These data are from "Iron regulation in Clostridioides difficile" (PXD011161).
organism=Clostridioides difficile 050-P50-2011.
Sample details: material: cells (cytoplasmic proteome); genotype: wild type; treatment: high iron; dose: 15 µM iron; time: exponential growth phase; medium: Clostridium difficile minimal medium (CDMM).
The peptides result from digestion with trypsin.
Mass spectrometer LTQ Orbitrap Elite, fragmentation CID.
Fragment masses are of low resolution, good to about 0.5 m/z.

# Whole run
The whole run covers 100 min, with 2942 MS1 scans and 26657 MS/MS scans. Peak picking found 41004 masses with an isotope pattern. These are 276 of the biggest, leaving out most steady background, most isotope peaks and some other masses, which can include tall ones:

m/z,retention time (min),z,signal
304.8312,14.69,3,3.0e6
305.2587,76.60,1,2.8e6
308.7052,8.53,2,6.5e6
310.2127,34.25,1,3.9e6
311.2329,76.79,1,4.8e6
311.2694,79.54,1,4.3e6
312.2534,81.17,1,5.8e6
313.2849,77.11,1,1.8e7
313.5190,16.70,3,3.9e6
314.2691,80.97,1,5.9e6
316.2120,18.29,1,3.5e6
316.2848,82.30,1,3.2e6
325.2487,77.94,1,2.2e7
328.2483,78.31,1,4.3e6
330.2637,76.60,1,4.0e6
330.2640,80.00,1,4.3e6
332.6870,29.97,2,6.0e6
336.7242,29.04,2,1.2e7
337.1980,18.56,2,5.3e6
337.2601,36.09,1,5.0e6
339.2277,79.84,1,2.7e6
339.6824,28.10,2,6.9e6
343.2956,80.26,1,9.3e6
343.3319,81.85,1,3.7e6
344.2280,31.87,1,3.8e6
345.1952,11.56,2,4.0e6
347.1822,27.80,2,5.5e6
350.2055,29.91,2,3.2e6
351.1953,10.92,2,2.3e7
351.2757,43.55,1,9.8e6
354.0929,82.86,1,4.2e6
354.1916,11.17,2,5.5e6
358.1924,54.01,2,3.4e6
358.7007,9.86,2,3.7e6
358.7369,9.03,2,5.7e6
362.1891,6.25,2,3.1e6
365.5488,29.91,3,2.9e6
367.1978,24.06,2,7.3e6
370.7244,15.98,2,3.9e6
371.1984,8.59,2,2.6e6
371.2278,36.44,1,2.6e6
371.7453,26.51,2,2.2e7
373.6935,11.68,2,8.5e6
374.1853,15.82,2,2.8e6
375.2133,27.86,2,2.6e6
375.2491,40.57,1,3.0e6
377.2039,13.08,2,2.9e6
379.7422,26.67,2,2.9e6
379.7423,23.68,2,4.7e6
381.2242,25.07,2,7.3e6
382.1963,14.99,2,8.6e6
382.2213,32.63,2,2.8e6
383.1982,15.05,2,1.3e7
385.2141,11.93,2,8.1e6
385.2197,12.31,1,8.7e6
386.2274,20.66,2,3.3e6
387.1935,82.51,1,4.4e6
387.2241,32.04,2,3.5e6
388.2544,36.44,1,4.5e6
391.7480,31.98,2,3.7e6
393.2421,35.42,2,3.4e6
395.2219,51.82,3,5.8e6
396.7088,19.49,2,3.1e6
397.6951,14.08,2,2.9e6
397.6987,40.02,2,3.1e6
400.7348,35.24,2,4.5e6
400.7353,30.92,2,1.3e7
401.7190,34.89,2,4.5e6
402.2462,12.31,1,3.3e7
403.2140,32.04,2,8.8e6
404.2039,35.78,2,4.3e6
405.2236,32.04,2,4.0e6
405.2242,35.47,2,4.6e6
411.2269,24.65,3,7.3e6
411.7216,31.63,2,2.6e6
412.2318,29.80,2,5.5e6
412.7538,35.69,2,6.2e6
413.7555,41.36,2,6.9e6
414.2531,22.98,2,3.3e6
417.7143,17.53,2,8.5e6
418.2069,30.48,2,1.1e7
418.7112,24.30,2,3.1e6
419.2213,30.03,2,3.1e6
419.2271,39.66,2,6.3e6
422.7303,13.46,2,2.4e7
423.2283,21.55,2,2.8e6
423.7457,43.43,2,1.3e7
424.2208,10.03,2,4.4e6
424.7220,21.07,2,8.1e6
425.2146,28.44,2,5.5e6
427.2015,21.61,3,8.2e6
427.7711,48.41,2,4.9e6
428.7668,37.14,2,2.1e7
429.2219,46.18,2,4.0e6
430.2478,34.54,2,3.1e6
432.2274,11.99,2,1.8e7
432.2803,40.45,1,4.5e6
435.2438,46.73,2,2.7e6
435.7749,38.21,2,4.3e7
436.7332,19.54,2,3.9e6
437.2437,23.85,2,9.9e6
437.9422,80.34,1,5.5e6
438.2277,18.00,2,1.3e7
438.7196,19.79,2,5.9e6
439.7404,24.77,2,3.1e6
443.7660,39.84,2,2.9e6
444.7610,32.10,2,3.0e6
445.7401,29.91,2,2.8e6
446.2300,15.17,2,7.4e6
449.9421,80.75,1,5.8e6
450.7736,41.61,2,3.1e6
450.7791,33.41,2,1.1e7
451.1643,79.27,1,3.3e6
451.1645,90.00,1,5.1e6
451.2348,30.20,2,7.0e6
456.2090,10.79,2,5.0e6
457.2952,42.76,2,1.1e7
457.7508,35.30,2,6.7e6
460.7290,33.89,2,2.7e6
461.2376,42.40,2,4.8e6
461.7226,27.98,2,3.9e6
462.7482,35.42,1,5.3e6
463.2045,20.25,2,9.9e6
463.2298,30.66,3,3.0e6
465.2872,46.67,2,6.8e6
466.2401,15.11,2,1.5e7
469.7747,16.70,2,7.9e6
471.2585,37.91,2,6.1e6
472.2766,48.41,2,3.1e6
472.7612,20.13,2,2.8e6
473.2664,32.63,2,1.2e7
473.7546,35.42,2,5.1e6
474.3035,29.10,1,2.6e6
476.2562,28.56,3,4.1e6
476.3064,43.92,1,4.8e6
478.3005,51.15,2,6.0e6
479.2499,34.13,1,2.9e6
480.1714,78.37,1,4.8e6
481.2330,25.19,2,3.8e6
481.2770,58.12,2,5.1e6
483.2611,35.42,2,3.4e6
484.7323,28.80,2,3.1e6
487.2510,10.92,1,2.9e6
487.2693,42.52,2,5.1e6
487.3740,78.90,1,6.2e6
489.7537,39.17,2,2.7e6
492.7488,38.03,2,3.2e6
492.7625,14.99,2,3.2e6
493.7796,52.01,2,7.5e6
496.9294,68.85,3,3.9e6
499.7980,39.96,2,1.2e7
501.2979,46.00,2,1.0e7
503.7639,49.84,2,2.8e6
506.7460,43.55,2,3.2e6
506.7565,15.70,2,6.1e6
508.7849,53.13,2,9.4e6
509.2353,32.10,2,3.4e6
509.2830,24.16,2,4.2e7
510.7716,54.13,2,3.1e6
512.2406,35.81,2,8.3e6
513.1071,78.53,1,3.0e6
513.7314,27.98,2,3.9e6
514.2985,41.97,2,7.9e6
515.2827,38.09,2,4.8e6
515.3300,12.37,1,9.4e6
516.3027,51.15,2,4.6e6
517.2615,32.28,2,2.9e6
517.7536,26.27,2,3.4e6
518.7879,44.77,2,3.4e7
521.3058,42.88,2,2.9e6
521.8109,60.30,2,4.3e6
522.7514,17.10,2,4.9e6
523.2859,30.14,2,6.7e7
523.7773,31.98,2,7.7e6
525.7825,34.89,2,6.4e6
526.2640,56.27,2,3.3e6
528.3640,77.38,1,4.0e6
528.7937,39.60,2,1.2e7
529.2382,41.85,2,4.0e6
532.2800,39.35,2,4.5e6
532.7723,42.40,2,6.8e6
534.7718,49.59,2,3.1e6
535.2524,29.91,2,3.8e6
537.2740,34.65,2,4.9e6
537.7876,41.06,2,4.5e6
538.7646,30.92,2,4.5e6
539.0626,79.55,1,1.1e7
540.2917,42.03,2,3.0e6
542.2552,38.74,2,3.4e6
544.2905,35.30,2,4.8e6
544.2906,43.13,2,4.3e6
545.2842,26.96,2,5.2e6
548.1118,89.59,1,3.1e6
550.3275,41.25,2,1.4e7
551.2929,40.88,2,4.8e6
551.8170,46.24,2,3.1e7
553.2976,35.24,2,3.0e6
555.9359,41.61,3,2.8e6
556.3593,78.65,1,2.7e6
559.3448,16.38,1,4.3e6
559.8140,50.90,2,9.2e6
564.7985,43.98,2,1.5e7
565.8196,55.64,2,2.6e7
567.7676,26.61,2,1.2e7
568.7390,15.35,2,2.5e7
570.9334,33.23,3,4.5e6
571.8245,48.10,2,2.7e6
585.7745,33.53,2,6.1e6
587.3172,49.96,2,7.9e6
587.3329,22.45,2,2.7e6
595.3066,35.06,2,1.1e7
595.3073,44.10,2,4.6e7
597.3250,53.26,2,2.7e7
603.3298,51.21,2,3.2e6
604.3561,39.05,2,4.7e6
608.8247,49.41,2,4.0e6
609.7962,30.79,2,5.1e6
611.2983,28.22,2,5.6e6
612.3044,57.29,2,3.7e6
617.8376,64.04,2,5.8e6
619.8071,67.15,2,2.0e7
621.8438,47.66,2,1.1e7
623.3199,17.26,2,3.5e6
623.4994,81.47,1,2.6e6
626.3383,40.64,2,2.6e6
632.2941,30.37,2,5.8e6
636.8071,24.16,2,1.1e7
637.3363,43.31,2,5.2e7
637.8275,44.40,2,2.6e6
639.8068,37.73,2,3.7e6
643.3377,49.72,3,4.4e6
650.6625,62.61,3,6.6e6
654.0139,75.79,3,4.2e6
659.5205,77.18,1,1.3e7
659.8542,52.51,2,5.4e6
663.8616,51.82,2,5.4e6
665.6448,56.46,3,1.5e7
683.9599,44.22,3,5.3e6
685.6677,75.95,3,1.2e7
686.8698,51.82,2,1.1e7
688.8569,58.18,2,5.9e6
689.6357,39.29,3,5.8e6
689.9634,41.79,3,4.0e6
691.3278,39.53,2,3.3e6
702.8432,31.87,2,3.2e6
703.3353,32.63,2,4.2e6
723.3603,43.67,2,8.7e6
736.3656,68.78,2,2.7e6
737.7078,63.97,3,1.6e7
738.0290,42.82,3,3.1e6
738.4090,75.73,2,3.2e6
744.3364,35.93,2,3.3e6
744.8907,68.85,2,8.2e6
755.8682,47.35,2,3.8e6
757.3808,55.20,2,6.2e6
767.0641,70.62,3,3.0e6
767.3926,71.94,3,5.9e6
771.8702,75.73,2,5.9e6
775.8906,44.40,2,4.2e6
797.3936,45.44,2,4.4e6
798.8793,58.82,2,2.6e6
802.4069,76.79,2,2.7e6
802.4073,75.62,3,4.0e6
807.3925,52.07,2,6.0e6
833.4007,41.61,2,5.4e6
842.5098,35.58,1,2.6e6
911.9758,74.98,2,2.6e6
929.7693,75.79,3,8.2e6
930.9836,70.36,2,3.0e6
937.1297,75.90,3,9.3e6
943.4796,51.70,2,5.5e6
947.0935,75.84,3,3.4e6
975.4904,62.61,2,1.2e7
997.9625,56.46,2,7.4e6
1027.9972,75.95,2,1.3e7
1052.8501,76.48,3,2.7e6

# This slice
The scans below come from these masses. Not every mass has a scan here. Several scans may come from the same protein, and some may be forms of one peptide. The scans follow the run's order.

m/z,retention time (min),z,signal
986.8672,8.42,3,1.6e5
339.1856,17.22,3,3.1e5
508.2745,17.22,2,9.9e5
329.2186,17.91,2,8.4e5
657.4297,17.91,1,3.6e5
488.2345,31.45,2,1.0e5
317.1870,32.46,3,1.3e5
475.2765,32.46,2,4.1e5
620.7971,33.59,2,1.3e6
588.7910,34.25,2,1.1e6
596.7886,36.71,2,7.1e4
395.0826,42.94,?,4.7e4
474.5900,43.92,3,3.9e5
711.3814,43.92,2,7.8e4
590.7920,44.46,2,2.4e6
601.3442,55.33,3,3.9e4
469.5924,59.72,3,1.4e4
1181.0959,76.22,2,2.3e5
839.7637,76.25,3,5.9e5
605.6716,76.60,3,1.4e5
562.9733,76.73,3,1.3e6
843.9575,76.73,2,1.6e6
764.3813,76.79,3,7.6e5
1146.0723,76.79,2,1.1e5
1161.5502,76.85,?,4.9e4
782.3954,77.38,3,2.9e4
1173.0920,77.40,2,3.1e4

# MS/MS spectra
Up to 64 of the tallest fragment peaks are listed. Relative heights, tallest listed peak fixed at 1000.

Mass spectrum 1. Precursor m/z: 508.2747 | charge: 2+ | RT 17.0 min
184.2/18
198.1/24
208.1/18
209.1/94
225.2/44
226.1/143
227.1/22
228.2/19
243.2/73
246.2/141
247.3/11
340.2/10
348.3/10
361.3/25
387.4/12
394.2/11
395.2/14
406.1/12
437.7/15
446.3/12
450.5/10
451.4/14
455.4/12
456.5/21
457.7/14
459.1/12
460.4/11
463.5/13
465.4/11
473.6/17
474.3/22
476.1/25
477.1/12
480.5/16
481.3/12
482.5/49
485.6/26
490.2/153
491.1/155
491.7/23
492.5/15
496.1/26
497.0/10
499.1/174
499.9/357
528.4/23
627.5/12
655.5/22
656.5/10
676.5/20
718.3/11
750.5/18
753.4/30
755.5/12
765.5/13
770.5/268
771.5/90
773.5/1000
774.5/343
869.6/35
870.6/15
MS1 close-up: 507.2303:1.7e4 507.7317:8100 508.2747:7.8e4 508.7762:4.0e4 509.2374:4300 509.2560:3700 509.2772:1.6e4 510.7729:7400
Top hit: NKPLSDDVK (very strong)
From: ATP-dependent zinc metalloprotease FtsH (ftsH_3, A0A160X5H7)
Peak labels: 225.2 (b2-H2O) | 226.1 (b2-NH3) | 243.2 (b2) | 246.2 (y2) | 361.3 (y3) | 499.1 (p-H2O²⁺) | 655.5 (b6) | 656.5 (b6 13C) | 753.4 (b7-NH3) | 770.5 (b7) | 771.5 (b7 13C) | 773.5 (y7) | 774.5 (y7 13C) | 869.6 (b8) | 870.6 (b8 13C)

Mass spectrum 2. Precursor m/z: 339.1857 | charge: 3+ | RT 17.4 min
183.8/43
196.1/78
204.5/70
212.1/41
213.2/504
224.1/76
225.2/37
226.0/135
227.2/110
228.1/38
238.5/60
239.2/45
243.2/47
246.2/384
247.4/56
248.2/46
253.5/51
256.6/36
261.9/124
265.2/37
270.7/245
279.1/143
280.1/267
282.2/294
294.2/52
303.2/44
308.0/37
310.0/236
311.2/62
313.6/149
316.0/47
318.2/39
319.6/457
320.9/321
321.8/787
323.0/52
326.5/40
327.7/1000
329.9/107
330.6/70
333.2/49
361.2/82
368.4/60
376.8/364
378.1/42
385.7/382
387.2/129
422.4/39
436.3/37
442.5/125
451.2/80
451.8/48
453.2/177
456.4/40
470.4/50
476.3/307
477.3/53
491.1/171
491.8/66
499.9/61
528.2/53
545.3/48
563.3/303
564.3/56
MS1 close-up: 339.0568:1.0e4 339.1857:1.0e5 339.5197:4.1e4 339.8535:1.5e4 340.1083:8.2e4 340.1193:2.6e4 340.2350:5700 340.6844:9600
Same neutral mass as scan 1, in a different charge state and at about the same time. The peaks in common include scan 1's b2, y2 and y3.
Top hit: NKPLSDDVK (very strong)
From: ATP-dependent zinc metalloprotease FtsH (ftsH_3, A0A160X5H7)
Peak labels: 243.2 (b2) | 246.2 (y2) | 261.9 (b5-H2O²⁺) | 270.7 (b5²⁺) | 282.2 (y5²⁺) | 361.2 (y3) | 376.8 (b7-H2O²⁺) | 385.7 (b7²⁺) | 387.2 (y7²⁺) | 451.2 (y8²⁺) | 453.2 (b4) | 476.3 (y4) | 477.3 (y4 13C) | 563.3 (y5) | 564.3 (y5 13C)

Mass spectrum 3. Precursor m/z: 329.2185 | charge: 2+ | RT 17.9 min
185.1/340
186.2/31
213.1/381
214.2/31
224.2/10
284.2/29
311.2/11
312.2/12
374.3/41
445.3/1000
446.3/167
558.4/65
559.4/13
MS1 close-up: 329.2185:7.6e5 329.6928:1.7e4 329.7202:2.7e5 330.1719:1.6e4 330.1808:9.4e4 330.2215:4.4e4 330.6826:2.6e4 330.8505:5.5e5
Top hit: VIAGVAK (very strong)
From: ATP-dependent zinc metalloprotease FtsH (ftsH_3, A0A160X5H7)
Peak labels: 185.1 (a2) | 213.1 (b2) | 284.2 (b3) | 374.3 (y4) | 445.3 (y5) | 446.3 (y5 13C) | 558.4 (y6) | 559.4 (y6 13C)

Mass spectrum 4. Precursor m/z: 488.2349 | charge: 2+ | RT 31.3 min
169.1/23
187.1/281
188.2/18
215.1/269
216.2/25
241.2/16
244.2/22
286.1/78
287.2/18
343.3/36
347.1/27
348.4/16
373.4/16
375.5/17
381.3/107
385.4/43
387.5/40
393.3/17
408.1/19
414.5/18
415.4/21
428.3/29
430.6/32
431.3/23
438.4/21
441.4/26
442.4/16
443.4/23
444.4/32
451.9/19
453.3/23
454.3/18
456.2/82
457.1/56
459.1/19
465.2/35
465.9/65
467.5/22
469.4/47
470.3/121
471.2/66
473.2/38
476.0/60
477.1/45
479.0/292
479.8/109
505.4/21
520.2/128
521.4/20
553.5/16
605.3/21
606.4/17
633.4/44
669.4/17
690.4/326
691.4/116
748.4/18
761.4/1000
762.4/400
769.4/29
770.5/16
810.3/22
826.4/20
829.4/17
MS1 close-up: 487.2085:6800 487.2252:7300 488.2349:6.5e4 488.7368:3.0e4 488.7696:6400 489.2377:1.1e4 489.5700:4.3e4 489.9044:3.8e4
Top hit: DVAGLDEEK (very strong)
From: ATP-dependent zinc metalloprotease FtsH (ftsH_3, A0A160X5H7)
Peak labels: 187.1 (a2) | 215.1 (b2) | 286.1 (b3) | 343.3 (b4) | 381.3 (y7²⁺) | 428.3 (a5) | 438.4 (b5-H2O) | 456.2 (b5) | 479.0 (p-H2O²⁺) | 520.2 (y4) | 521.4 (y4 13C) | 633.4 (y5) | 690.4 (y6) | 691.4 (y6 13C) | 761.4 (y7) | 762.4 (y7 13C)

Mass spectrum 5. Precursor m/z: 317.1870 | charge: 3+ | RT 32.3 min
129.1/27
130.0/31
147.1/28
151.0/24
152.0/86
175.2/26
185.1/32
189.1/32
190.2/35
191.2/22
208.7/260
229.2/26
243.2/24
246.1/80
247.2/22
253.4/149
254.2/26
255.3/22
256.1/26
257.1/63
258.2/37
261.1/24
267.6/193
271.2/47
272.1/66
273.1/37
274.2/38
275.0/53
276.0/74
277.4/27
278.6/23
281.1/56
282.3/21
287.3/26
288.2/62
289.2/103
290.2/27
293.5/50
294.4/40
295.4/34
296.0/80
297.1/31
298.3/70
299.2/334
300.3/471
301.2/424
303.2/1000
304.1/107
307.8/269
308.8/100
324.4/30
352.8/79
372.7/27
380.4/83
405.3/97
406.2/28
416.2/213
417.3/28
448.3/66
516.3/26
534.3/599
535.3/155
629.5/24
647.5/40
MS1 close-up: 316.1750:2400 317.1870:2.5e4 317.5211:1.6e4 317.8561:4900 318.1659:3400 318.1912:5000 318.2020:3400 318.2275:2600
Top hit: KYIELGAR (very strong)
From: ATP-dependent zinc metalloprotease FtsH (ftsH_3, A0A160X5H7)
Peak labels: 152.0 (y3²⁺) | 175.2 (y1) | 208.7 (y4²⁺) | 246.1 (y2) | 267.6 (b4²⁺) | 303.2 (y3) | 405.3 (b3) | 406.2 (b3 13C) | 416.2 (y4) | 417.3 (y4 13C) | 534.3 (b4) | 535.3 (b4 13C)

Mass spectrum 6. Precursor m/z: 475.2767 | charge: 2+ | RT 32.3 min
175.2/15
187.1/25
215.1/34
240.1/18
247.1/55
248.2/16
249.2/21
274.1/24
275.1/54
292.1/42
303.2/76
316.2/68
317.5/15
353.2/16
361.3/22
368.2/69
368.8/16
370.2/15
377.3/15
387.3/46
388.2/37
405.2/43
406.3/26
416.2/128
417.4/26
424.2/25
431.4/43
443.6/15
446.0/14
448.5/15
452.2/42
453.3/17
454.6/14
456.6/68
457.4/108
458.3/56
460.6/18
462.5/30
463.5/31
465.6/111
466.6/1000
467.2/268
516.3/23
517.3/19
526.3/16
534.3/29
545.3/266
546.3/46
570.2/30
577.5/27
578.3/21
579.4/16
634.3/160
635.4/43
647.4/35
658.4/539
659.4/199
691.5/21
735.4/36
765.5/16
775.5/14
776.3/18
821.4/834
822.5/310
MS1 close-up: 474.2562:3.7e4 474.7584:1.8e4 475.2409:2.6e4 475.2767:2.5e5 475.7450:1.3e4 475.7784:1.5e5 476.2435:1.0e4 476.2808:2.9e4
Same neutral mass as scan 5, in a different charge state and at about the same time. The peaks in common include that scan's b3, b4, y3 and y4.
Top hit: KYIELGAR (very strong)
From: ATP-dependent zinc metalloprotease FtsH (ftsH_3, A0A160X5H7)
Peak labels: 274.1 (b2-H2O) | 275.1 (b2-NH3) | 292.1 (b2) | 303.2 (y3) | 387.3 (b3-H2O) | 405.2 (b3) | 416.2 (y4) | 417.4 (y4 13C) | 466.6 (p-H2O²⁺) | 467.2 (p-NH3²⁺) | 516.3 (b4-H2O) | 534.3 (b4) | 545.3 (y5) | 546.3 (y5 13C) | 647.4 (b5) | 658.4 (y6) | 659.4 (y6 13C) | 775.5 (b7) | 821.4 (y7) | 822.5 (y7 13C)

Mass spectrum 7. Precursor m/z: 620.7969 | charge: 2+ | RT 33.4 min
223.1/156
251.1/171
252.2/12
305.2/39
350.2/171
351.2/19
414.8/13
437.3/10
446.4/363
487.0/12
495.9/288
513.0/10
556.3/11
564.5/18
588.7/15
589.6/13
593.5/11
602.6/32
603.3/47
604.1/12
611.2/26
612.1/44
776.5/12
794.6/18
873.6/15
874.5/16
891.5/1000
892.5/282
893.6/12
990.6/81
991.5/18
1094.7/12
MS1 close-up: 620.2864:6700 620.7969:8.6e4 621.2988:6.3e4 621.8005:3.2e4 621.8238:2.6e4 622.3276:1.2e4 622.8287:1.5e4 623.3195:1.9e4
Top hit: SYVPTEVM[+15.9949]GNK (very strong)
From: ATP-dependent zinc metalloprotease FtsH (ftsH_3, A0A160X5H7)
Peak labels: 223.1 (a2) | 251.1 (b2) | 350.2 (b3) | 351.2 (b3 13C) | 446.4 (y8²⁺) | 495.9 (y9²⁺) | 612.1 (p-H2O²⁺) | 891.5 (y8) | 892.5 (y8 13C) | 990.6 (y9) | 991.5 (y9 13C)

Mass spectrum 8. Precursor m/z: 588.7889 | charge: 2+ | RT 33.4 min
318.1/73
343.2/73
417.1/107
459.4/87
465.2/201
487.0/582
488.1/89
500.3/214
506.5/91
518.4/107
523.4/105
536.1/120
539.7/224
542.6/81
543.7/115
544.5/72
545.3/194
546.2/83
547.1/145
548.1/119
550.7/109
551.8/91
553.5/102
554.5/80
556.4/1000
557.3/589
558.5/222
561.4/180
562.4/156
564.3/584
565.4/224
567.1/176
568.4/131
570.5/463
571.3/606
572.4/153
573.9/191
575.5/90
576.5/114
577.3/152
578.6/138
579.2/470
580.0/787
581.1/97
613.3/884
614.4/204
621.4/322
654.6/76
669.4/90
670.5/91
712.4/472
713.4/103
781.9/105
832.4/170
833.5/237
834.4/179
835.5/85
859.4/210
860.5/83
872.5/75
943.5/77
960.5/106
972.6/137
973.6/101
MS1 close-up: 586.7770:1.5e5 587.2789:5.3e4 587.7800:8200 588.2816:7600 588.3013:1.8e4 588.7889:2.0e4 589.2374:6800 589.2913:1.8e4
Top hit: GM[+15.9949]LM[+15.9949]VGPPGTGK (very strong)
From: ATP-dependent zinc metalloprotease FtsH (ftsH_3, A0A160X5H7)
Peak labels: 318.1 (b3) | 459.4 (y5) | 465.2 (b4) | 487.0 (y10²⁺) | 556.4 (y6) | 564.3 (b5) | 565.4 (b5 13C) | 580.0 (p-H2O²⁺) | 613.3 (y7) | 614.4 (y7 13C) | 621.4 (b6) | 712.4 (y8) | 713.4 (y8 13C) | 859.4 (y9) | 860.5 (y9 13C) | 872.5 (b9) | 972.6 (y10) | 973.6 (y10 13C)

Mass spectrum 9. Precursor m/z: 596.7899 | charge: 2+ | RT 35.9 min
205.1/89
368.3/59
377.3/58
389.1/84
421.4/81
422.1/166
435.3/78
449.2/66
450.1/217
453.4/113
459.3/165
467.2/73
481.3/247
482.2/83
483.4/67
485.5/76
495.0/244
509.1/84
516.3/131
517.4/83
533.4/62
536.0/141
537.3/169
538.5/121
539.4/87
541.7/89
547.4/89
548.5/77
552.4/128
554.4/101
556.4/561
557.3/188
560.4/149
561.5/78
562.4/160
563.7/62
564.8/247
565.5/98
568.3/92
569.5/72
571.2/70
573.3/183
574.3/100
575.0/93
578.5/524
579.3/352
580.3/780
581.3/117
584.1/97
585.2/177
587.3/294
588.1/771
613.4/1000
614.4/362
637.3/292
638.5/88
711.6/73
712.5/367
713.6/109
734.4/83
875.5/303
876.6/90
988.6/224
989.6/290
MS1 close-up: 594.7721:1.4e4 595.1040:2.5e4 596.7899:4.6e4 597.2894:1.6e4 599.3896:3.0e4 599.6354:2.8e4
Relative to scan 8, this peptide measures about 16.00 Da heavier. Recurring here: that scan's y5, y6, y7 and y8. Moved by the same mass: scan 8's b4 to 481.3, b5 to 580.3, b6 to 637.3, y9 to 875.5, y10 to 988.6.
Top hit: GM[+15.9949]LM[+31.9898]VGPPGTGK (strong)
From: ATP-dependent zinc metalloprotease FtsH (ftsH_3, A0A160X5H7)
Peak labels: 205.1 (b2) | 459.3 (y5) | 481.3 (b4) | 482.2 (b4 13C) | 495.0 (y10²⁺) | 552.4 (a5) | 556.4 (y6) | 557.3 (y6 13C) | 562.4 (b5-H2O) | 580.3 (b5) | 581.3 (b5 13C) | 588.1 (p-H2O²⁺) | 613.4 (y7) | 614.4 (y7 13C) | 637.3 (b6) | 638.5 (b6 13C) | 712.5 (y8) | 713.6 (y8 13C) | 734.4 (b7) | 875.5 (y9) | 876.6 (y9 13C) | 988.6 (y10) | 989.6 (b10)

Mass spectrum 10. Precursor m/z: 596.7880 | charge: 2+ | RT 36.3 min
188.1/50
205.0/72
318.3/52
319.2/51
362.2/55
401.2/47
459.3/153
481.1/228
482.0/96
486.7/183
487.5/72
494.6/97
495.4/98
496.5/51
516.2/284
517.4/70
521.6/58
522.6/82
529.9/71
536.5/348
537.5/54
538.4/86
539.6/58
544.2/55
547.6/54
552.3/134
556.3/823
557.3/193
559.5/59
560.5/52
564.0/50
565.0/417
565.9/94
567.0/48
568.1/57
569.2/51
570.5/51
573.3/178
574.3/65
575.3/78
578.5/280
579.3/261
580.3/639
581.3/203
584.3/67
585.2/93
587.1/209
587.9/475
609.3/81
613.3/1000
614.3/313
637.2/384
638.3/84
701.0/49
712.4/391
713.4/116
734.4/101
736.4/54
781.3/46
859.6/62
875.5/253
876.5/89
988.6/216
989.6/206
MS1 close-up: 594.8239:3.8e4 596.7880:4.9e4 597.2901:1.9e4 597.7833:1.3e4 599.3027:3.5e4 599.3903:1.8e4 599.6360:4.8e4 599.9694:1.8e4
Same precursor as scan 9 and at about the same time. Recurring here: that scan's b6, b7, y5, y6, y7, y8, y9 and y10.
Top hit: GM[+15.9949]LM[+31.9898]VGPPGTGK (strong)
From: ATP-dependent zinc metalloprotease FtsH (ftsH_3, A0A160X5H7)
Peak labels: 205.0 (b2) | 318.3 (b3) | 362.2 (y4) | 459.3 (y5) | 481.1 (b4) | 482.0 (b4 13C) | 538.4 (y6-H2O) | 552.3 (a5) | 556.3 (y6) | 557.3 (y6 13C) | 580.3 (b5) | 581.3 (b5 13C) | 587.9 (p-H2O²⁺) | 609.3 (a6) | 613.3 (y7) | 614.3 (y7 13C) | 637.2 (b6) | 638.3 (b6 13C) | 712.4 (y8) | 713.4 (y8 13C) | 734.4 (b7) | 875.5 (y9) | 876.5 (y9 13C) | 988.6 (y10)

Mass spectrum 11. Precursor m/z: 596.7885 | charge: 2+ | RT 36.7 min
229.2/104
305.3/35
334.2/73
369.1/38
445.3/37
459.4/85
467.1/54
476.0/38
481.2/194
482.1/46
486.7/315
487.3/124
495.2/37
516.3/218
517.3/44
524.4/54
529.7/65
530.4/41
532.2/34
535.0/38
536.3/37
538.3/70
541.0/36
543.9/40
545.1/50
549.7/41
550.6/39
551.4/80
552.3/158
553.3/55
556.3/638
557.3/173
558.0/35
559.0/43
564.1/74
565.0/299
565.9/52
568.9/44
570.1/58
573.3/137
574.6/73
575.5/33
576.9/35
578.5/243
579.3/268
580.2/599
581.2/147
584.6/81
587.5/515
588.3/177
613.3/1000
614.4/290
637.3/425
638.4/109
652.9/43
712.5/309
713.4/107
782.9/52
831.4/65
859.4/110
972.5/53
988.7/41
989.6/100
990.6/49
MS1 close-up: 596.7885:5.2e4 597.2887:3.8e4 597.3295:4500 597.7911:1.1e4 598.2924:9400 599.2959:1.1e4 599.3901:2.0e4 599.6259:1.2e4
Same precursor as scan 10 and at about the same time. A modification may sit on another residue here, which would move the fragments between the two sites. Recurring here: that scan's b4, b5, b6, y5, y6, y7 and y8.
Top hit: GM[+31.9898]LM[+15.9949]VGPPGTGK (strong)
From: ATP-dependent zinc metalloprotease FtsH (ftsH_3, A0A160X5H7)
Peak labels: 334.2 (b3) | 459.4 (y5) | 481.2 (b4) | 482.1 (b4 13C) | 486.7 (y10²⁺) | 538.3 (y6-H2O) | 552.3 (a5) | 556.3 (y6) | 557.3 (y6 13C) | 580.2 (b5) | 581.2 (b5 13C) | 587.5 (p-H2O²⁺) | 613.3 (y7) | 614.4 (y7 13C) | 637.3 (b6) | 638.4 (b6 13C) | 712.5 (y8) | 713.4 (y8 13C) | 831.4 (b8) | 859.4 (y9) | 972.5 (y10) | 989.6 (b10) | 990.6 (b10 13C)

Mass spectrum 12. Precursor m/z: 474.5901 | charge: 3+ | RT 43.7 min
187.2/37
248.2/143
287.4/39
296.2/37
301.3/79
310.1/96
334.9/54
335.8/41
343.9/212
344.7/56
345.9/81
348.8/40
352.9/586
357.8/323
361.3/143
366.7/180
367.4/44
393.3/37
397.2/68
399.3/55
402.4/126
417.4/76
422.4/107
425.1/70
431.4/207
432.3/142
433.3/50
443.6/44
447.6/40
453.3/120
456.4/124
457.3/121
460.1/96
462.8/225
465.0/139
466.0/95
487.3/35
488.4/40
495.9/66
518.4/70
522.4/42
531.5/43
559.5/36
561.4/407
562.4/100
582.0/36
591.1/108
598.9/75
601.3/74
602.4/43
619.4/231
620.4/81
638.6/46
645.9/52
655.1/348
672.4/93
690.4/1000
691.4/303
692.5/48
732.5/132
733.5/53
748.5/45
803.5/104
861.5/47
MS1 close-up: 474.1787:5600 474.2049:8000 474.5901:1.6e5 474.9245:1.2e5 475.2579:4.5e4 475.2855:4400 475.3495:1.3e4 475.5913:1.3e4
Top hit: IKM[+15.9949]ETIEEAITK (very strong)
From: ATP-dependent zinc metalloprotease FtsH (ftsH_3, A0A160X5H7)
Peak labels: 248.2 (y2) | 345.9 (y6²⁺) | 357.8 (b6-H2O²⁺) | 361.3 (y3) | 366.7 (b6²⁺) | 402.4 (y7²⁺) | 422.4 (b7-H2O²⁺) | 431.4 (b7²⁺) | 432.3 (y4) | 433.3 (y4 13C) | 495.9 (b8²⁺) | 518.4 (b4) | 531.5 (b9²⁺) | 561.4 (y5) | 562.4 (y5 13C) | 591.1 (y10²⁺) | 601.3 (b5-H2O) | 619.4 (b5) | 620.4 (b5 13C) | 655.1 (y11²⁺) | 672.4 (y6-H2O) | 690.4 (y6) | 691.4 (y6 13C) | 732.5 (b6) | 733.5 (b6 13C) | 803.5 (y7) | 861.5 (b7)

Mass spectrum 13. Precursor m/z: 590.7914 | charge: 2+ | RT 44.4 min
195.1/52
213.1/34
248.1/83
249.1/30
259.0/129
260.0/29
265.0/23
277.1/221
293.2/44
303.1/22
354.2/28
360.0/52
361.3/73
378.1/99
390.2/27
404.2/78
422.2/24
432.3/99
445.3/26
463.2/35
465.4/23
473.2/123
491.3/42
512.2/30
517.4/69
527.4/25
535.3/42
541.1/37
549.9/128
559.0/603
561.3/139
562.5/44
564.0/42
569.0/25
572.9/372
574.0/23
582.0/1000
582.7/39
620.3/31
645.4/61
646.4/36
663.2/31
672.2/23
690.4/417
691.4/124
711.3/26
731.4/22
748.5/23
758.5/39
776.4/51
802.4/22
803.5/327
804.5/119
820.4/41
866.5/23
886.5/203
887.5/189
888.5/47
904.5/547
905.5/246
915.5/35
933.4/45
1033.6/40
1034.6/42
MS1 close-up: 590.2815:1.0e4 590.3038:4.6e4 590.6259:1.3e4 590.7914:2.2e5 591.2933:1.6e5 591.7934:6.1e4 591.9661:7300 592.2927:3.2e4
Compared with scan 12, the neutral mass is about 241.18 Da lighter. The peaks in common include that scan's y2, y3, y4, y5, y6 and y7. Moved by the same mass: scan 12's b4 to 277.1 (b2 here), b5 to 378.1 (b3 here), b6 to 491.3 (b4 here), b7 to 620.3 (b5 here).
Top hit: M[+15.9949]ETIEEAITK (very strong)
From: ATP-dependent zinc metalloprotease FtsH (ftsH_3, A0A160X5H7)
Peak labels: 248.1 (y2) | 259.0 (b2-H2O) | 277.1 (b2) | 360.0 (b3-H2O) | 361.3 (y3) | 378.1 (b3) | 432.3 (y4) | 463.2 (a4) | 473.2 (b4-H2O) | 491.3 (b4) | 517.4 (y9²⁺) | 561.3 (y5) | 562.5 (y5 13C) | 582.0 (p-H2O²⁺) | 620.3 (b5) | 690.4 (y6) | 691.4 (y6 13C) | 731.4 (b6-H2O) | 802.4 (b7-H2O) | 803.5 (y7) | 804.5 (y7 13C) | 820.4 (b7) | 886.5 (y8-H2O) | 904.5 (y8) | 905.5 (y8 13C) | 933.4 (b8) | 1033.6 (y9) | 1034.6 (b9)

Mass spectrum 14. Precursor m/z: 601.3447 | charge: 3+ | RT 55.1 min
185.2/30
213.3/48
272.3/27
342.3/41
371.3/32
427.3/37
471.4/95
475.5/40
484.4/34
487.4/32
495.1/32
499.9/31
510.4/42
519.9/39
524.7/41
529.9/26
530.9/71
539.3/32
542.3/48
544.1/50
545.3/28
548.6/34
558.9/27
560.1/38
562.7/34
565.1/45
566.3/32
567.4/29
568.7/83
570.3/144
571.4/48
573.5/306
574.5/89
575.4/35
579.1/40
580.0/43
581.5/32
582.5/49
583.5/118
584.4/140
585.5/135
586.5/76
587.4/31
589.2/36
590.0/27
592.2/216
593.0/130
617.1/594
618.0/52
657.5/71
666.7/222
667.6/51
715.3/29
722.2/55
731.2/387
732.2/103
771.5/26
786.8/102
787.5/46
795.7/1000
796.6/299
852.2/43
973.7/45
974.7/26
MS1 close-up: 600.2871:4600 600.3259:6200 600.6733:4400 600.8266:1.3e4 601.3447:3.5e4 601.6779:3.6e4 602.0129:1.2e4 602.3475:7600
Top hit: VLEEVSPVHQVTIVPR (very strong)
From: ATP-dependent zinc metalloprotease FtsH (ftsH_3, A0A160X5H7)
Peak labels: 185.2 (a2) | 213.3 (b2) | 272.3 (y2) | 342.3 (b3) | 371.3 (y3) | 471.4 (b4) | 475.5 (y8²⁺) | 484.4 (y4) | 568.7 (y15³⁺) | 570.3 (b5) | 571.4 (b5 13C) | 573.5 (y10²⁺) | 617.1 (y11²⁺) | 666.7 (y12²⁺) | 731.2 (y13²⁺) | 786.8 (y14-H2O²⁺) | 795.7 (y14²⁺) | 852.2 (y15²⁺)

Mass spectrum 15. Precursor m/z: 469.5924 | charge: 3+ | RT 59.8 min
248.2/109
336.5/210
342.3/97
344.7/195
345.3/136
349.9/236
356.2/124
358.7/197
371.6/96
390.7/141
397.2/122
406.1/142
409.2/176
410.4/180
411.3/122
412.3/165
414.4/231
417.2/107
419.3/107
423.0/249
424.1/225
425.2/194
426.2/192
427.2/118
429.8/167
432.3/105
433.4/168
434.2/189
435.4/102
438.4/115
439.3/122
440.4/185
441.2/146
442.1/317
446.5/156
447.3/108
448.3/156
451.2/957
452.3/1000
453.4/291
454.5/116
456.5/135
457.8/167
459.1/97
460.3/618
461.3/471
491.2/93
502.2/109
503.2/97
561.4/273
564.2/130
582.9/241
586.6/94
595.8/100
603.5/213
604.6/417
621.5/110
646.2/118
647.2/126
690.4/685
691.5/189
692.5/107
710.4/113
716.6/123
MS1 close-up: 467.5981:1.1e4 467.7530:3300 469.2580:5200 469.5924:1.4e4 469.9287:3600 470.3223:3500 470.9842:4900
Top hit: IKMETIEEAITK via the M+1 peak (very strong)
From: ATP-dependent zinc metalloprotease FtsH (ftsH_3, A0A160X5H7)
Peak labels: 248.2 (y2) | 358.7 (b6²⁺) | 432.3 (y4) | 502.2 (b4) | 561.4 (y5) | 582.9 (y10²⁺) | 603.5 (b5) | 647.2 (y11²⁺) | 690.4 (y6) | 691.5 (y6 13C) | 716.6 (b6)

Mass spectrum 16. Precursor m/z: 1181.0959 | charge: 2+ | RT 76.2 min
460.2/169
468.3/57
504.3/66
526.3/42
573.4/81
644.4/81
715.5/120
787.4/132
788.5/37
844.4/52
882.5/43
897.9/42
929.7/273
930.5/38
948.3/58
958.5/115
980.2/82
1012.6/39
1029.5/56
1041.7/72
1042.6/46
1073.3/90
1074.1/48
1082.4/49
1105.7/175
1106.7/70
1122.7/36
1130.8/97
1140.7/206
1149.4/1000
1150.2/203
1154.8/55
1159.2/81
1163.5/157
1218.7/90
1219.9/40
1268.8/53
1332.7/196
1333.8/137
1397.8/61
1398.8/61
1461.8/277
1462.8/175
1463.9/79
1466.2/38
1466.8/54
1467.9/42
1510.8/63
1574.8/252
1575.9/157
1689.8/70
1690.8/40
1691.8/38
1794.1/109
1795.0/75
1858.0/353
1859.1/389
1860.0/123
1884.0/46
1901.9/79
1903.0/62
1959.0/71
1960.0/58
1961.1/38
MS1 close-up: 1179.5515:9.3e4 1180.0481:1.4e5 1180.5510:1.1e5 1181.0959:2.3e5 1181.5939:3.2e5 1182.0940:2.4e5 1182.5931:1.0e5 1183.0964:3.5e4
Top hit: TPGFTPADIENLM[+15.9949]NEAAILTAR (very strong)
From: ATP-dependent zinc metalloprotease FtsH (ftsH_3, A0A160X5H7)
Peak labels: 460.2 (y4) | 504.3 (b5) | 573.4 (y5) | 644.4 (y6) | 715.5 (y7) | 787.4 (b8) | 788.5 (b8 13C) | 844.4 (y8) | 882.5 (b9-H2O) | 929.7 (y17²⁺) | 958.5 (y9) | 980.2 (y18²⁺) | 1029.5 (b10) | 1073.3 (y20-H2O²⁺) | 1105.7 (y10) | 1106.7 (y10 13C) | 1130.8 (y21²⁺) | 1218.7 (y11) | 1219.9 (y11 13C) | 1332.7 (y12) | 1333.8 (y12 13C) | 1461.8 (y13) | 1462.8 (y13 13C) | 1574.8 (y14) | 1575.9 (y14 13C) | 1858.0 (y17) | 1859.1 (y17 13C) | 1884.0 (b18-H2O) | 1901.9 (b18) | 1903.0 (b18 13C) | 1959.0 (y18) | 1960.0 (y18 13C)

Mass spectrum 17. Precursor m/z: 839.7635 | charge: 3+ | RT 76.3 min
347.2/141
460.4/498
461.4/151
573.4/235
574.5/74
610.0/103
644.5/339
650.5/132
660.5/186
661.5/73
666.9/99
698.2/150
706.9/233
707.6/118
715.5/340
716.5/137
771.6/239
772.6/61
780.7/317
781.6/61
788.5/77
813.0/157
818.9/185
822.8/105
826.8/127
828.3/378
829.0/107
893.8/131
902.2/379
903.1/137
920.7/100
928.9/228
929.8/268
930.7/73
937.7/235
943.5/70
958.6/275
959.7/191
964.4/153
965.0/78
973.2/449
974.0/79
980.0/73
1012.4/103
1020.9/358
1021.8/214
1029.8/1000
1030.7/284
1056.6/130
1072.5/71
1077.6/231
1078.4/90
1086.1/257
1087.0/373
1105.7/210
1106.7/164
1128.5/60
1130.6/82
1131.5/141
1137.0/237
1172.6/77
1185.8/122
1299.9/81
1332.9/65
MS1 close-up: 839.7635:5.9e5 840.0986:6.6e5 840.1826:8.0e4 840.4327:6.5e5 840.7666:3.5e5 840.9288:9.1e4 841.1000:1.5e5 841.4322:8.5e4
Compared with scan 16, this peptide measures about 156.09 Da heavier. Shared peaks include that scan's y6, y7, y9, y10, y12, y17²⁺, y18²⁺ and y21²⁺. Shifted by that mass: scan 16's b5 to 660.5 (b6 here), b8 to 943.5 (b9 here), b10 to 1185.8 (b11 here).
Top hit: RTPGFTPADIENLM[+15.9949]NEAAILTAR (very strong)
From: ATP-dependent zinc metalloprotease FtsH (ftsH_3, A0A160X5H7)
Peak labels: 347.2 (y3) | 460.4 (y4) | 461.4 (y4 13C) | 573.4 (y5) | 574.5 (y5 13C) | 610.0 (y11²⁺) | 644.5 (y6) | 650.5 (b12²⁺) | 660.5 (b6) | 661.5 (b6 13C) | 666.9 (y12²⁺) | 706.9 (b13²⁺) | 715.5 (y7) | 716.5 (y7 13C) | 771.6 (b14-H2O²⁺) | 780.7 (b14²⁺) | 902.2 (b16²⁺) | 920.7 (y17-H2O²⁺) | 929.8 (y17²⁺) | 937.7 (b17²⁺) | 943.5 (b9) | 958.6 (y9) | 959.7 (y9 13C) | 973.2 (b18²⁺) | 980.0 (y18²⁺) | 1029.8 (b19²⁺) | 1056.6 (b10) | 1086.1 (b20²⁺) | 1105.7 (y10) | 1106.7 (y10 13C) | 1130.6 (y21²⁺) | 1137.0 (b21²⁺) | 1185.8 (b11) | 1299.9 (b12) | 1332.9 (y12)

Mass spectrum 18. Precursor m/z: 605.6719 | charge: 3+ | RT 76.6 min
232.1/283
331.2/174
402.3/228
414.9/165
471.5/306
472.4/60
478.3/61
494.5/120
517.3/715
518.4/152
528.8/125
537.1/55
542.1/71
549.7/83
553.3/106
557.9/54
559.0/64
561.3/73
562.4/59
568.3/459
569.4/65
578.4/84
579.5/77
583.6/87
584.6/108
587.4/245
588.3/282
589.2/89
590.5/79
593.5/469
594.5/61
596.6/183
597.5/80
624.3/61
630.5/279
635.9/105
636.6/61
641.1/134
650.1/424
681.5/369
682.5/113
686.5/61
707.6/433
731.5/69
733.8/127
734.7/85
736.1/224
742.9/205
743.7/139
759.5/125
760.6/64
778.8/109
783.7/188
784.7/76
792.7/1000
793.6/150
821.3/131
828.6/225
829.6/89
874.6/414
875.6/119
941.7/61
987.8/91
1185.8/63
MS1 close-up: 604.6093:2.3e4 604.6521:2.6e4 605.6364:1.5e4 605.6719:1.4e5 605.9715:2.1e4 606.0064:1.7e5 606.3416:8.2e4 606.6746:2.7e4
Top hit: KSAPAIIFIDEIDAVGR (very strong)
From: ATP-dependent zinc metalloprotease FtsH (ftsH_3, A0A160X5H7)
Peak labels: 232.1 (y2) | 331.2 (y3) | 402.3 (y4) | 414.9 (b8²⁺) | 471.5 (b9²⁺) | 494.5 (y9²⁺) | 517.3 (y5) | 518.4 (y5 13C) | 528.8 (b10²⁺) | 559.0 (y10-H2O²⁺) | 568.3 (y10²⁺ or b6) | 584.6 (b11-H2O²⁺) | 593.5 (b11²⁺) | 624.3 (y11²⁺) | 630.5 (y6) | 641.1 (b12-H2O²⁺) | 650.1 (b12²⁺) | 681.5 (b7) | 682.5 (b7 13C) | 707.6 (b13²⁺) | 742.9 (b14²⁺) | 759.5 (y7) | 760.6 (y7 13C) | 792.7 (b15²⁺) | 821.3 (b16²⁺) | 828.6 (b8) | 829.6 (b8 13C) | 874.6 (y8) | 875.6 (y8 13C) | 941.7 (b9) | 1185.8 (b11)

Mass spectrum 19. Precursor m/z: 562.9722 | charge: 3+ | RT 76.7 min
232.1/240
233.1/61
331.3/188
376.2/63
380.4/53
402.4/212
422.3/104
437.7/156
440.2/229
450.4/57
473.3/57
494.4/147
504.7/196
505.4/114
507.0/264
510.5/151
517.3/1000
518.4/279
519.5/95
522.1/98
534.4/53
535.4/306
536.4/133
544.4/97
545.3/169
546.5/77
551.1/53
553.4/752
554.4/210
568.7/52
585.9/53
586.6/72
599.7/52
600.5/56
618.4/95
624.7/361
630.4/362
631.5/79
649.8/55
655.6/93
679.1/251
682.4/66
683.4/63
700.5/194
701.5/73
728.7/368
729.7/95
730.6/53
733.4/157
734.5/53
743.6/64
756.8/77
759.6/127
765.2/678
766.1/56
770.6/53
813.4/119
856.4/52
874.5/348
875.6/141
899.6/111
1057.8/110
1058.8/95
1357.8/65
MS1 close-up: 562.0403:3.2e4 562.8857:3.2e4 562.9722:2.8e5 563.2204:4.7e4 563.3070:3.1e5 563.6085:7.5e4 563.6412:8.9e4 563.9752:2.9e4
Relative to scan 18, the neutral mass is about 128.10 Da lighter. Shared peaks include scan 18's y3, y4, y5, y6, y7, y8, y9²⁺ and y11²⁺. Moved by the same mass, divided by the ion's charge: scan 18's b7 to 553.4 (b6 here), b8 to 700.5 (b7 here), b9 to 813.4 (b8 here), b11 to 1057.8 (b10 here), b12²⁺ to 585.9 (b11²⁺ here).
Top hit: SAPAIIFIDEIDAVGR (very strong)
From: ATP-dependent zinc metalloprotease FtsH (ftsH_3, A0A160X5H7)
Peak labels: 232.1 (y2) | 331.3 (y3) | 380.4 (y7²⁺) | 402.4 (y4) | 422.3 (b5-H2O) | 437.7 (y8²⁺) | 440.2 (b5) | 494.4 (y9²⁺) | 517.3 (y5) | 518.4 (y5 13C) | 535.4 (b6-H2O) | 536.4 (b6-H2O 13C) | 553.4 (b6) | 554.4 (b6 13C) | 585.9 (b11²⁺) | 624.7 (y11²⁺) | 630.4 (y6) | 631.5 (y6 13C) | 679.1 (b13²⁺) | 682.4 (b7-H2O) | 700.5 (b7) | 701.5 (b7 13C) | 728.7 (b14²⁺) | 759.6 (y7) | 765.2 (y14²⁺) | 813.4 (b8) | 874.5 (y8) | 875.6 (y8 13C) | 1057.8 (b10)

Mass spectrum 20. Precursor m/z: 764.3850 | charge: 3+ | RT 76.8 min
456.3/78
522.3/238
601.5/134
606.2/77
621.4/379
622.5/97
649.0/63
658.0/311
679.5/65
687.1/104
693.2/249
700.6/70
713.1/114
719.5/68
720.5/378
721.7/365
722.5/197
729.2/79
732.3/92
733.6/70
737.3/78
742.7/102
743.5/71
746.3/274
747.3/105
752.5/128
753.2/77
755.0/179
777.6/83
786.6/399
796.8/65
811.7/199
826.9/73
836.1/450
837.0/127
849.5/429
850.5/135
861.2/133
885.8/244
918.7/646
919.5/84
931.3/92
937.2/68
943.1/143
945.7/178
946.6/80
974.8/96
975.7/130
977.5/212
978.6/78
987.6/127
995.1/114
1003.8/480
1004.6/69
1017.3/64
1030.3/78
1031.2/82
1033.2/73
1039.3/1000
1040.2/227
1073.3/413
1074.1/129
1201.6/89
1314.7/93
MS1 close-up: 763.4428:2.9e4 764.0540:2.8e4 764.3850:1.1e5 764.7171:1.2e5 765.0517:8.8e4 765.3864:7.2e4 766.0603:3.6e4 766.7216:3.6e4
Top hit: DVAGLDEEKEDLQEVVDFLK (very strong)
From: ATP-dependent zinc metalloprotease FtsH (ftsH_3, A0A160X5H7)
Peak labels: 456.3 (b5) | 522.3 (y4) | 601.5 (b11²⁺) | 621.4 (y5) | 622.5 (y5 13C) | 649.0 (b12-H2O²⁺) | 658.0 (b12²⁺) | 693.2 (y18³⁺) | 720.5 (y6) | 732.3 (y12²⁺) | 777.6 (b14-H2O²⁺) | 786.6 (b14²⁺) | 826.9 (b15-H2O²⁺) | 836.1 (b15²⁺) | 849.5 (y7) | 850.5 (y7 13C) | 861.2 (y14²⁺) | 885.8 (b16²⁺) | 918.7 (y15²⁺) | 943.1 (b17²⁺) | 977.5 (y8) | 978.6 (y8 13C) | 1003.8 (y17²⁺) | 1039.3 (y18²⁺) | 1073.3 (b19²⁺) | 1201.6 (b11) | 1314.7 (b12)

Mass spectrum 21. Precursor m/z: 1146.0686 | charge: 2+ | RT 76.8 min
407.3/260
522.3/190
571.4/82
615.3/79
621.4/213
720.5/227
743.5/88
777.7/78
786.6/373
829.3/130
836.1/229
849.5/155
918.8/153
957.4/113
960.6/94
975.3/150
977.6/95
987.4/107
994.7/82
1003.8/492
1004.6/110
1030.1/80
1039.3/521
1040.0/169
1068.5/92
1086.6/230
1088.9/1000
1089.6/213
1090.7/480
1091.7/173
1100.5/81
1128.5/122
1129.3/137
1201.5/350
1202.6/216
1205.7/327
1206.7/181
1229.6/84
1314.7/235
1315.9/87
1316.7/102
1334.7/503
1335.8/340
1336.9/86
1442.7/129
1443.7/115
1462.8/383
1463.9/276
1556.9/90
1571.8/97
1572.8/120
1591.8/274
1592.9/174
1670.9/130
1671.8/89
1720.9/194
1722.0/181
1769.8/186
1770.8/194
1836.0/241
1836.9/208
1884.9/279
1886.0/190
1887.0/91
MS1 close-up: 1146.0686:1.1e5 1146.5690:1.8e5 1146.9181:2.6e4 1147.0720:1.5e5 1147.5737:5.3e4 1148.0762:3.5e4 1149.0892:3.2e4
The same neutral mass as scan 20, in a different charge state and at about the same time. Shared peaks include that scan's y4, y5, y6, y7, y8, y15²⁺, y17²⁺ and y18²⁺.
Top hit: DVAGLDEEKEDLQEVVDFLK (very strong)
From: ATP-dependent zinc metalloprotease FtsH (ftsH_3, A0A160X5H7)
Peak labels: 407.3 (y3) | 522.3 (y4) | 571.4 (b6) | 621.4 (y5) | 720.5 (y6) | 786.6 (b14²⁺) | 829.3 (b8) | 836.1 (b15²⁺) | 849.5 (y7) | 918.8 (y15²⁺) | 957.4 (b9) | 960.6 (y8-NH3) | 975.3 (y16²⁺) | 977.6 (y8) | 994.7 (y17-H2O²⁺) | 1003.8 (y17²⁺) | 1039.3 (y18²⁺) | 1068.5 (b10-H2O) | 1086.6 (b10) | 1088.9 (y19²⁺) | 1090.7 (y9) | 1091.7 (y9 13C) | 1201.5 (b11) | 1202.6 (b11 13C) | 1205.7 (y10) | 1206.7 (y10 13C) | 1314.7 (b12) | 1315.9 (b12 13C) | 1316.7 (y11-H2O) | 1334.7 (y11) | 1335.8 (y11 13C) | 1442.7 (b13) | 1443.7 (b13 13C) | 1462.8 (y12) | 1463.9 (y12 13C) | 1571.8 (b14) | 1591.8 (y13) | 1592.9 (y13 13C) | 1670.9 (b15) | 1671.8 (b15 13C) | 1720.9 (y14) | 1722.0 (y14 13C) | 1769.8 (b16) | 1770.8 (b16 13C) | 1836.0 (y15) | 1836.9 (y15 13C) | 1884.9 (b17) | 1886.0 (b17 13C)

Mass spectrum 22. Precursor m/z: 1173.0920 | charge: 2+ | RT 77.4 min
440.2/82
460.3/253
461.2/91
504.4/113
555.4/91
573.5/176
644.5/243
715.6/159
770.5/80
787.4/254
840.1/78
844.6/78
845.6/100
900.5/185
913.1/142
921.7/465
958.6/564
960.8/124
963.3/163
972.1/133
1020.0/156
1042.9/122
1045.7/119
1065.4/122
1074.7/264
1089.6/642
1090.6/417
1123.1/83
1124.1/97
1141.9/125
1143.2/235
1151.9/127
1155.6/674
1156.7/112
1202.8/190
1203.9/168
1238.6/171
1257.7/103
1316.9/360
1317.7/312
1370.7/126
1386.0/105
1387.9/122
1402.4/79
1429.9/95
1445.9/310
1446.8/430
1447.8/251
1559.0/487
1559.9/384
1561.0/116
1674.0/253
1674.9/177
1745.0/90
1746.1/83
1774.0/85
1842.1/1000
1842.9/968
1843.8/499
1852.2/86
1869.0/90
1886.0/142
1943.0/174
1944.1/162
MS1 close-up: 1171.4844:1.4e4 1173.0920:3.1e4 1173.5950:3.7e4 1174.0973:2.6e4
Against scan 16, this peptide measures about 16.01 Da lighter. Shared peaks include that scan's b5, b8, y4, y5, y6, y7, y8 and y9. Shifted by that mass: that scan's b18 to 1886.0, y10 to 1089.6, y11 to 1202.8, y12 to 1316.9, y13 to 1445.9.
Top hit: TPGFTPADIENLMNEAAILTAR (very strong)
From: ATP-dependent zinc metalloprotease FtsH (ftsH_3, A0A160X5H7)
Peak labels: 460.3 (y4) | 461.2 (y4 13C) | 504.4 (b5) | 555.4 (y5-H2O) | 573.5 (y5) | 644.5 (y6) | 715.6 (y7) | 770.5 (b8-NH3) | 787.4 (b8) | 844.6 (y8) | 900.5 (b9) | 921.7 (y17²⁺) | 958.6 (y9) | 972.1 (y18²⁺) | 1045.7 (y19²⁺) | 1089.6 (y10) | 1090.6 (y10 13C) | 1202.8 (y11) | 1203.9 (y11 13C) | 1238.6 (b12-H2O) | 1316.9 (y12) | 1317.7 (y12 13C) | 1370.7 (b13-NH3) | 1445.9 (y13) | 1559.0 (y14) | 1559.9 (y14 13C) | 1674.0 (y15) | 1674.9 (y15 13C) | 1745.0 (y16) | 1746.1 (y16 13C) | 1842.1 (y17) | 1842.9 (y17 13C) | 1869.0 (b18-NH3) | 1886.0 (b18) | 1943.0 (y18) | 1944.1 (y18 13C)

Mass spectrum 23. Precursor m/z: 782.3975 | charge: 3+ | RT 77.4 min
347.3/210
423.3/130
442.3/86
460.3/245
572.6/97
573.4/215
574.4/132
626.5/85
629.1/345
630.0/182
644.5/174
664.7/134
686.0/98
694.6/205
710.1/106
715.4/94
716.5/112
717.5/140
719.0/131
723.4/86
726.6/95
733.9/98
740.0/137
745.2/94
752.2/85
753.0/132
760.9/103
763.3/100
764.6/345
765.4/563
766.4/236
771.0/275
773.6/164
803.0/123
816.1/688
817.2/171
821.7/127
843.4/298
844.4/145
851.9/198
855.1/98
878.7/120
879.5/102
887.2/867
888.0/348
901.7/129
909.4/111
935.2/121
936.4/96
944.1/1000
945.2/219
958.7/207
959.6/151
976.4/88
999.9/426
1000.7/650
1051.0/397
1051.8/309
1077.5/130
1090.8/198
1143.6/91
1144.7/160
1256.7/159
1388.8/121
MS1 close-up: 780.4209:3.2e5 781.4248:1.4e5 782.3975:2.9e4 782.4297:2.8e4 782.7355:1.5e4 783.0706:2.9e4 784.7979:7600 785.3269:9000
The same neutral mass as scan 22, in a different charge state and at about the same time. Shared peaks include that scan's y4, y5, y6, y7 and y9.
Top hit: TPGFTPADIENLMNEAAILTAR (strong)
From: ATP-dependent zinc metalloprotease FtsH (ftsH_3, A0A160X5H7)
Peak labels: 347.3 (y3) | 442.3 (y4-H2O) | 460.3 (y4) | 572.6 (b11²⁺) | 573.4 (y5) | 629.1 (b12²⁺) | 644.5 (y6) | 694.6 (b13²⁺) | 715.4 (y7) | 723.4 (y13²⁺) | 816.1 (b15²⁺) | 887.2 (b17²⁺) | 958.7 (y9) | 959.6 (y9 13C) | 999.9 (b19²⁺) | 1143.6 (b11) | 1256.7 (b12)

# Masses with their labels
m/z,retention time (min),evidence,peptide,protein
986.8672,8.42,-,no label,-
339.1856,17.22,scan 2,NKPLSDDVK,ATP-dependent zinc metalloprotease FtsH (A0A160X5H7)
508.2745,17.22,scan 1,NKPLSDDVK,ATP-dependent zinc metalloprotease FtsH (A0A160X5H7)
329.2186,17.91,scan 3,VIAGVAK,ATP-dependent zinc metalloprotease FtsH (A0A160X5H7)
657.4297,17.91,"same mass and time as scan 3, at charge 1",VIAGVAK,ATP-dependent zinc metalloprotease FtsH (A0A160X5H7)
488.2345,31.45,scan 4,DVAGLDEEK,ATP-dependent zinc metalloprotease FtsH (A0A160X5H7)
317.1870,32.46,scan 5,KYIELGAR,ATP-dependent zinc metalloprotease FtsH (A0A160X5H7)
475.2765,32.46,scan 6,KYIELGAR,ATP-dependent zinc metalloprotease FtsH (A0A160X5H7)
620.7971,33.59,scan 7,SYVPTEVM[+15.9949]GNK,ATP-dependent zinc metalloprotease FtsH (A0A160X5H7)
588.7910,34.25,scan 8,GM[+15.9949]LM[+15.9949]VGPPGTGK,ATP-dependent zinc metalloprotease FtsH (A0A160X5H7)
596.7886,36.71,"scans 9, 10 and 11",GM[+15.9949]LM[+31.9898]VGPPGTGK,ATP-dependent zinc metalloprotease FtsH (A0A160X5H7)
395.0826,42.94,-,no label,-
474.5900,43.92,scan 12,IKM[+15.9949]ETIEEAITK,ATP-dependent zinc metalloprotease FtsH (A0A160X5H7)
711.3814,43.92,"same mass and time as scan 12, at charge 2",IKM[+15.9949]ETIEEAITK,ATP-dependent zinc metalloprotease FtsH (A0A160X5H7)
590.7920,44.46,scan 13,M[+15.9949]ETIEEAITK,ATP-dependent zinc metalloprotease FtsH (A0A160X5H7)
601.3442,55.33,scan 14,VLEEVSPVHQVTIVPR,ATP-dependent zinc metalloprotease FtsH (A0A160X5H7)
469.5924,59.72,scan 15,IKMETIEEAITK via the M+1 peak,ATP-dependent zinc metalloprotease FtsH (A0A160X5H7)
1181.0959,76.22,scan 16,TPGFTPADIENLM[+15.9949]NEAAILTAR,ATP-dependent zinc metalloprotease FtsH (A0A160X5H7)
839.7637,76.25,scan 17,RTPGFTPADIENLM[+15.9949]NEAAILTAR,ATP-dependent zinc metalloprotease FtsH (A0A160X5H7)
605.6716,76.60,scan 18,KSAPAIIFIDEIDAVGR,ATP-dependent zinc metalloprotease FtsH (A0A160X5H7)
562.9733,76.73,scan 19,SAPAIIFIDEIDAVGR,ATP-dependent zinc metalloprotease FtsH (A0A160X5H7)
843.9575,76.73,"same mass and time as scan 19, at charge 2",SAPAIIFIDEIDAVGR,ATP-dependent zinc metalloprotease FtsH (A0A160X5H7)
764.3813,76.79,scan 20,DVAGLDEEKEDLQEVVDFLK,ATP-dependent zinc metalloprotease FtsH (A0A160X5H7)
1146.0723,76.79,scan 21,DVAGLDEEKEDLQEVVDFLK,ATP-dependent zinc metalloprotease FtsH (A0A160X5H7)
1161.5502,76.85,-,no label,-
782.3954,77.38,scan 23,TPGFTPADIENLMNEAAILTAR,ATP-dependent zinc metalloprotease FtsH (A0A160X5H7)
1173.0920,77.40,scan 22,TPGFTPADIENLMNEAAILTAR,ATP-dependent zinc metalloprotease FtsH (A0A160X5H7)

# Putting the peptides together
- Scans 1, 2, 3, 4, 5, 6, 7, 8, 9, 10, 11, 12, 13, 14, 15, 16, 17, 18, 19, 20, 21, 22 and 23: 14 peptides of ATP-dependent zinc metalloprotease FtsH (ftsH_3, A0A160X5H7). These scans cover residues 73-83, 164-183, 187-194, 198-209, 253-269, 348-356, 363-385, 391-409 and 435-450 of its 656 residues.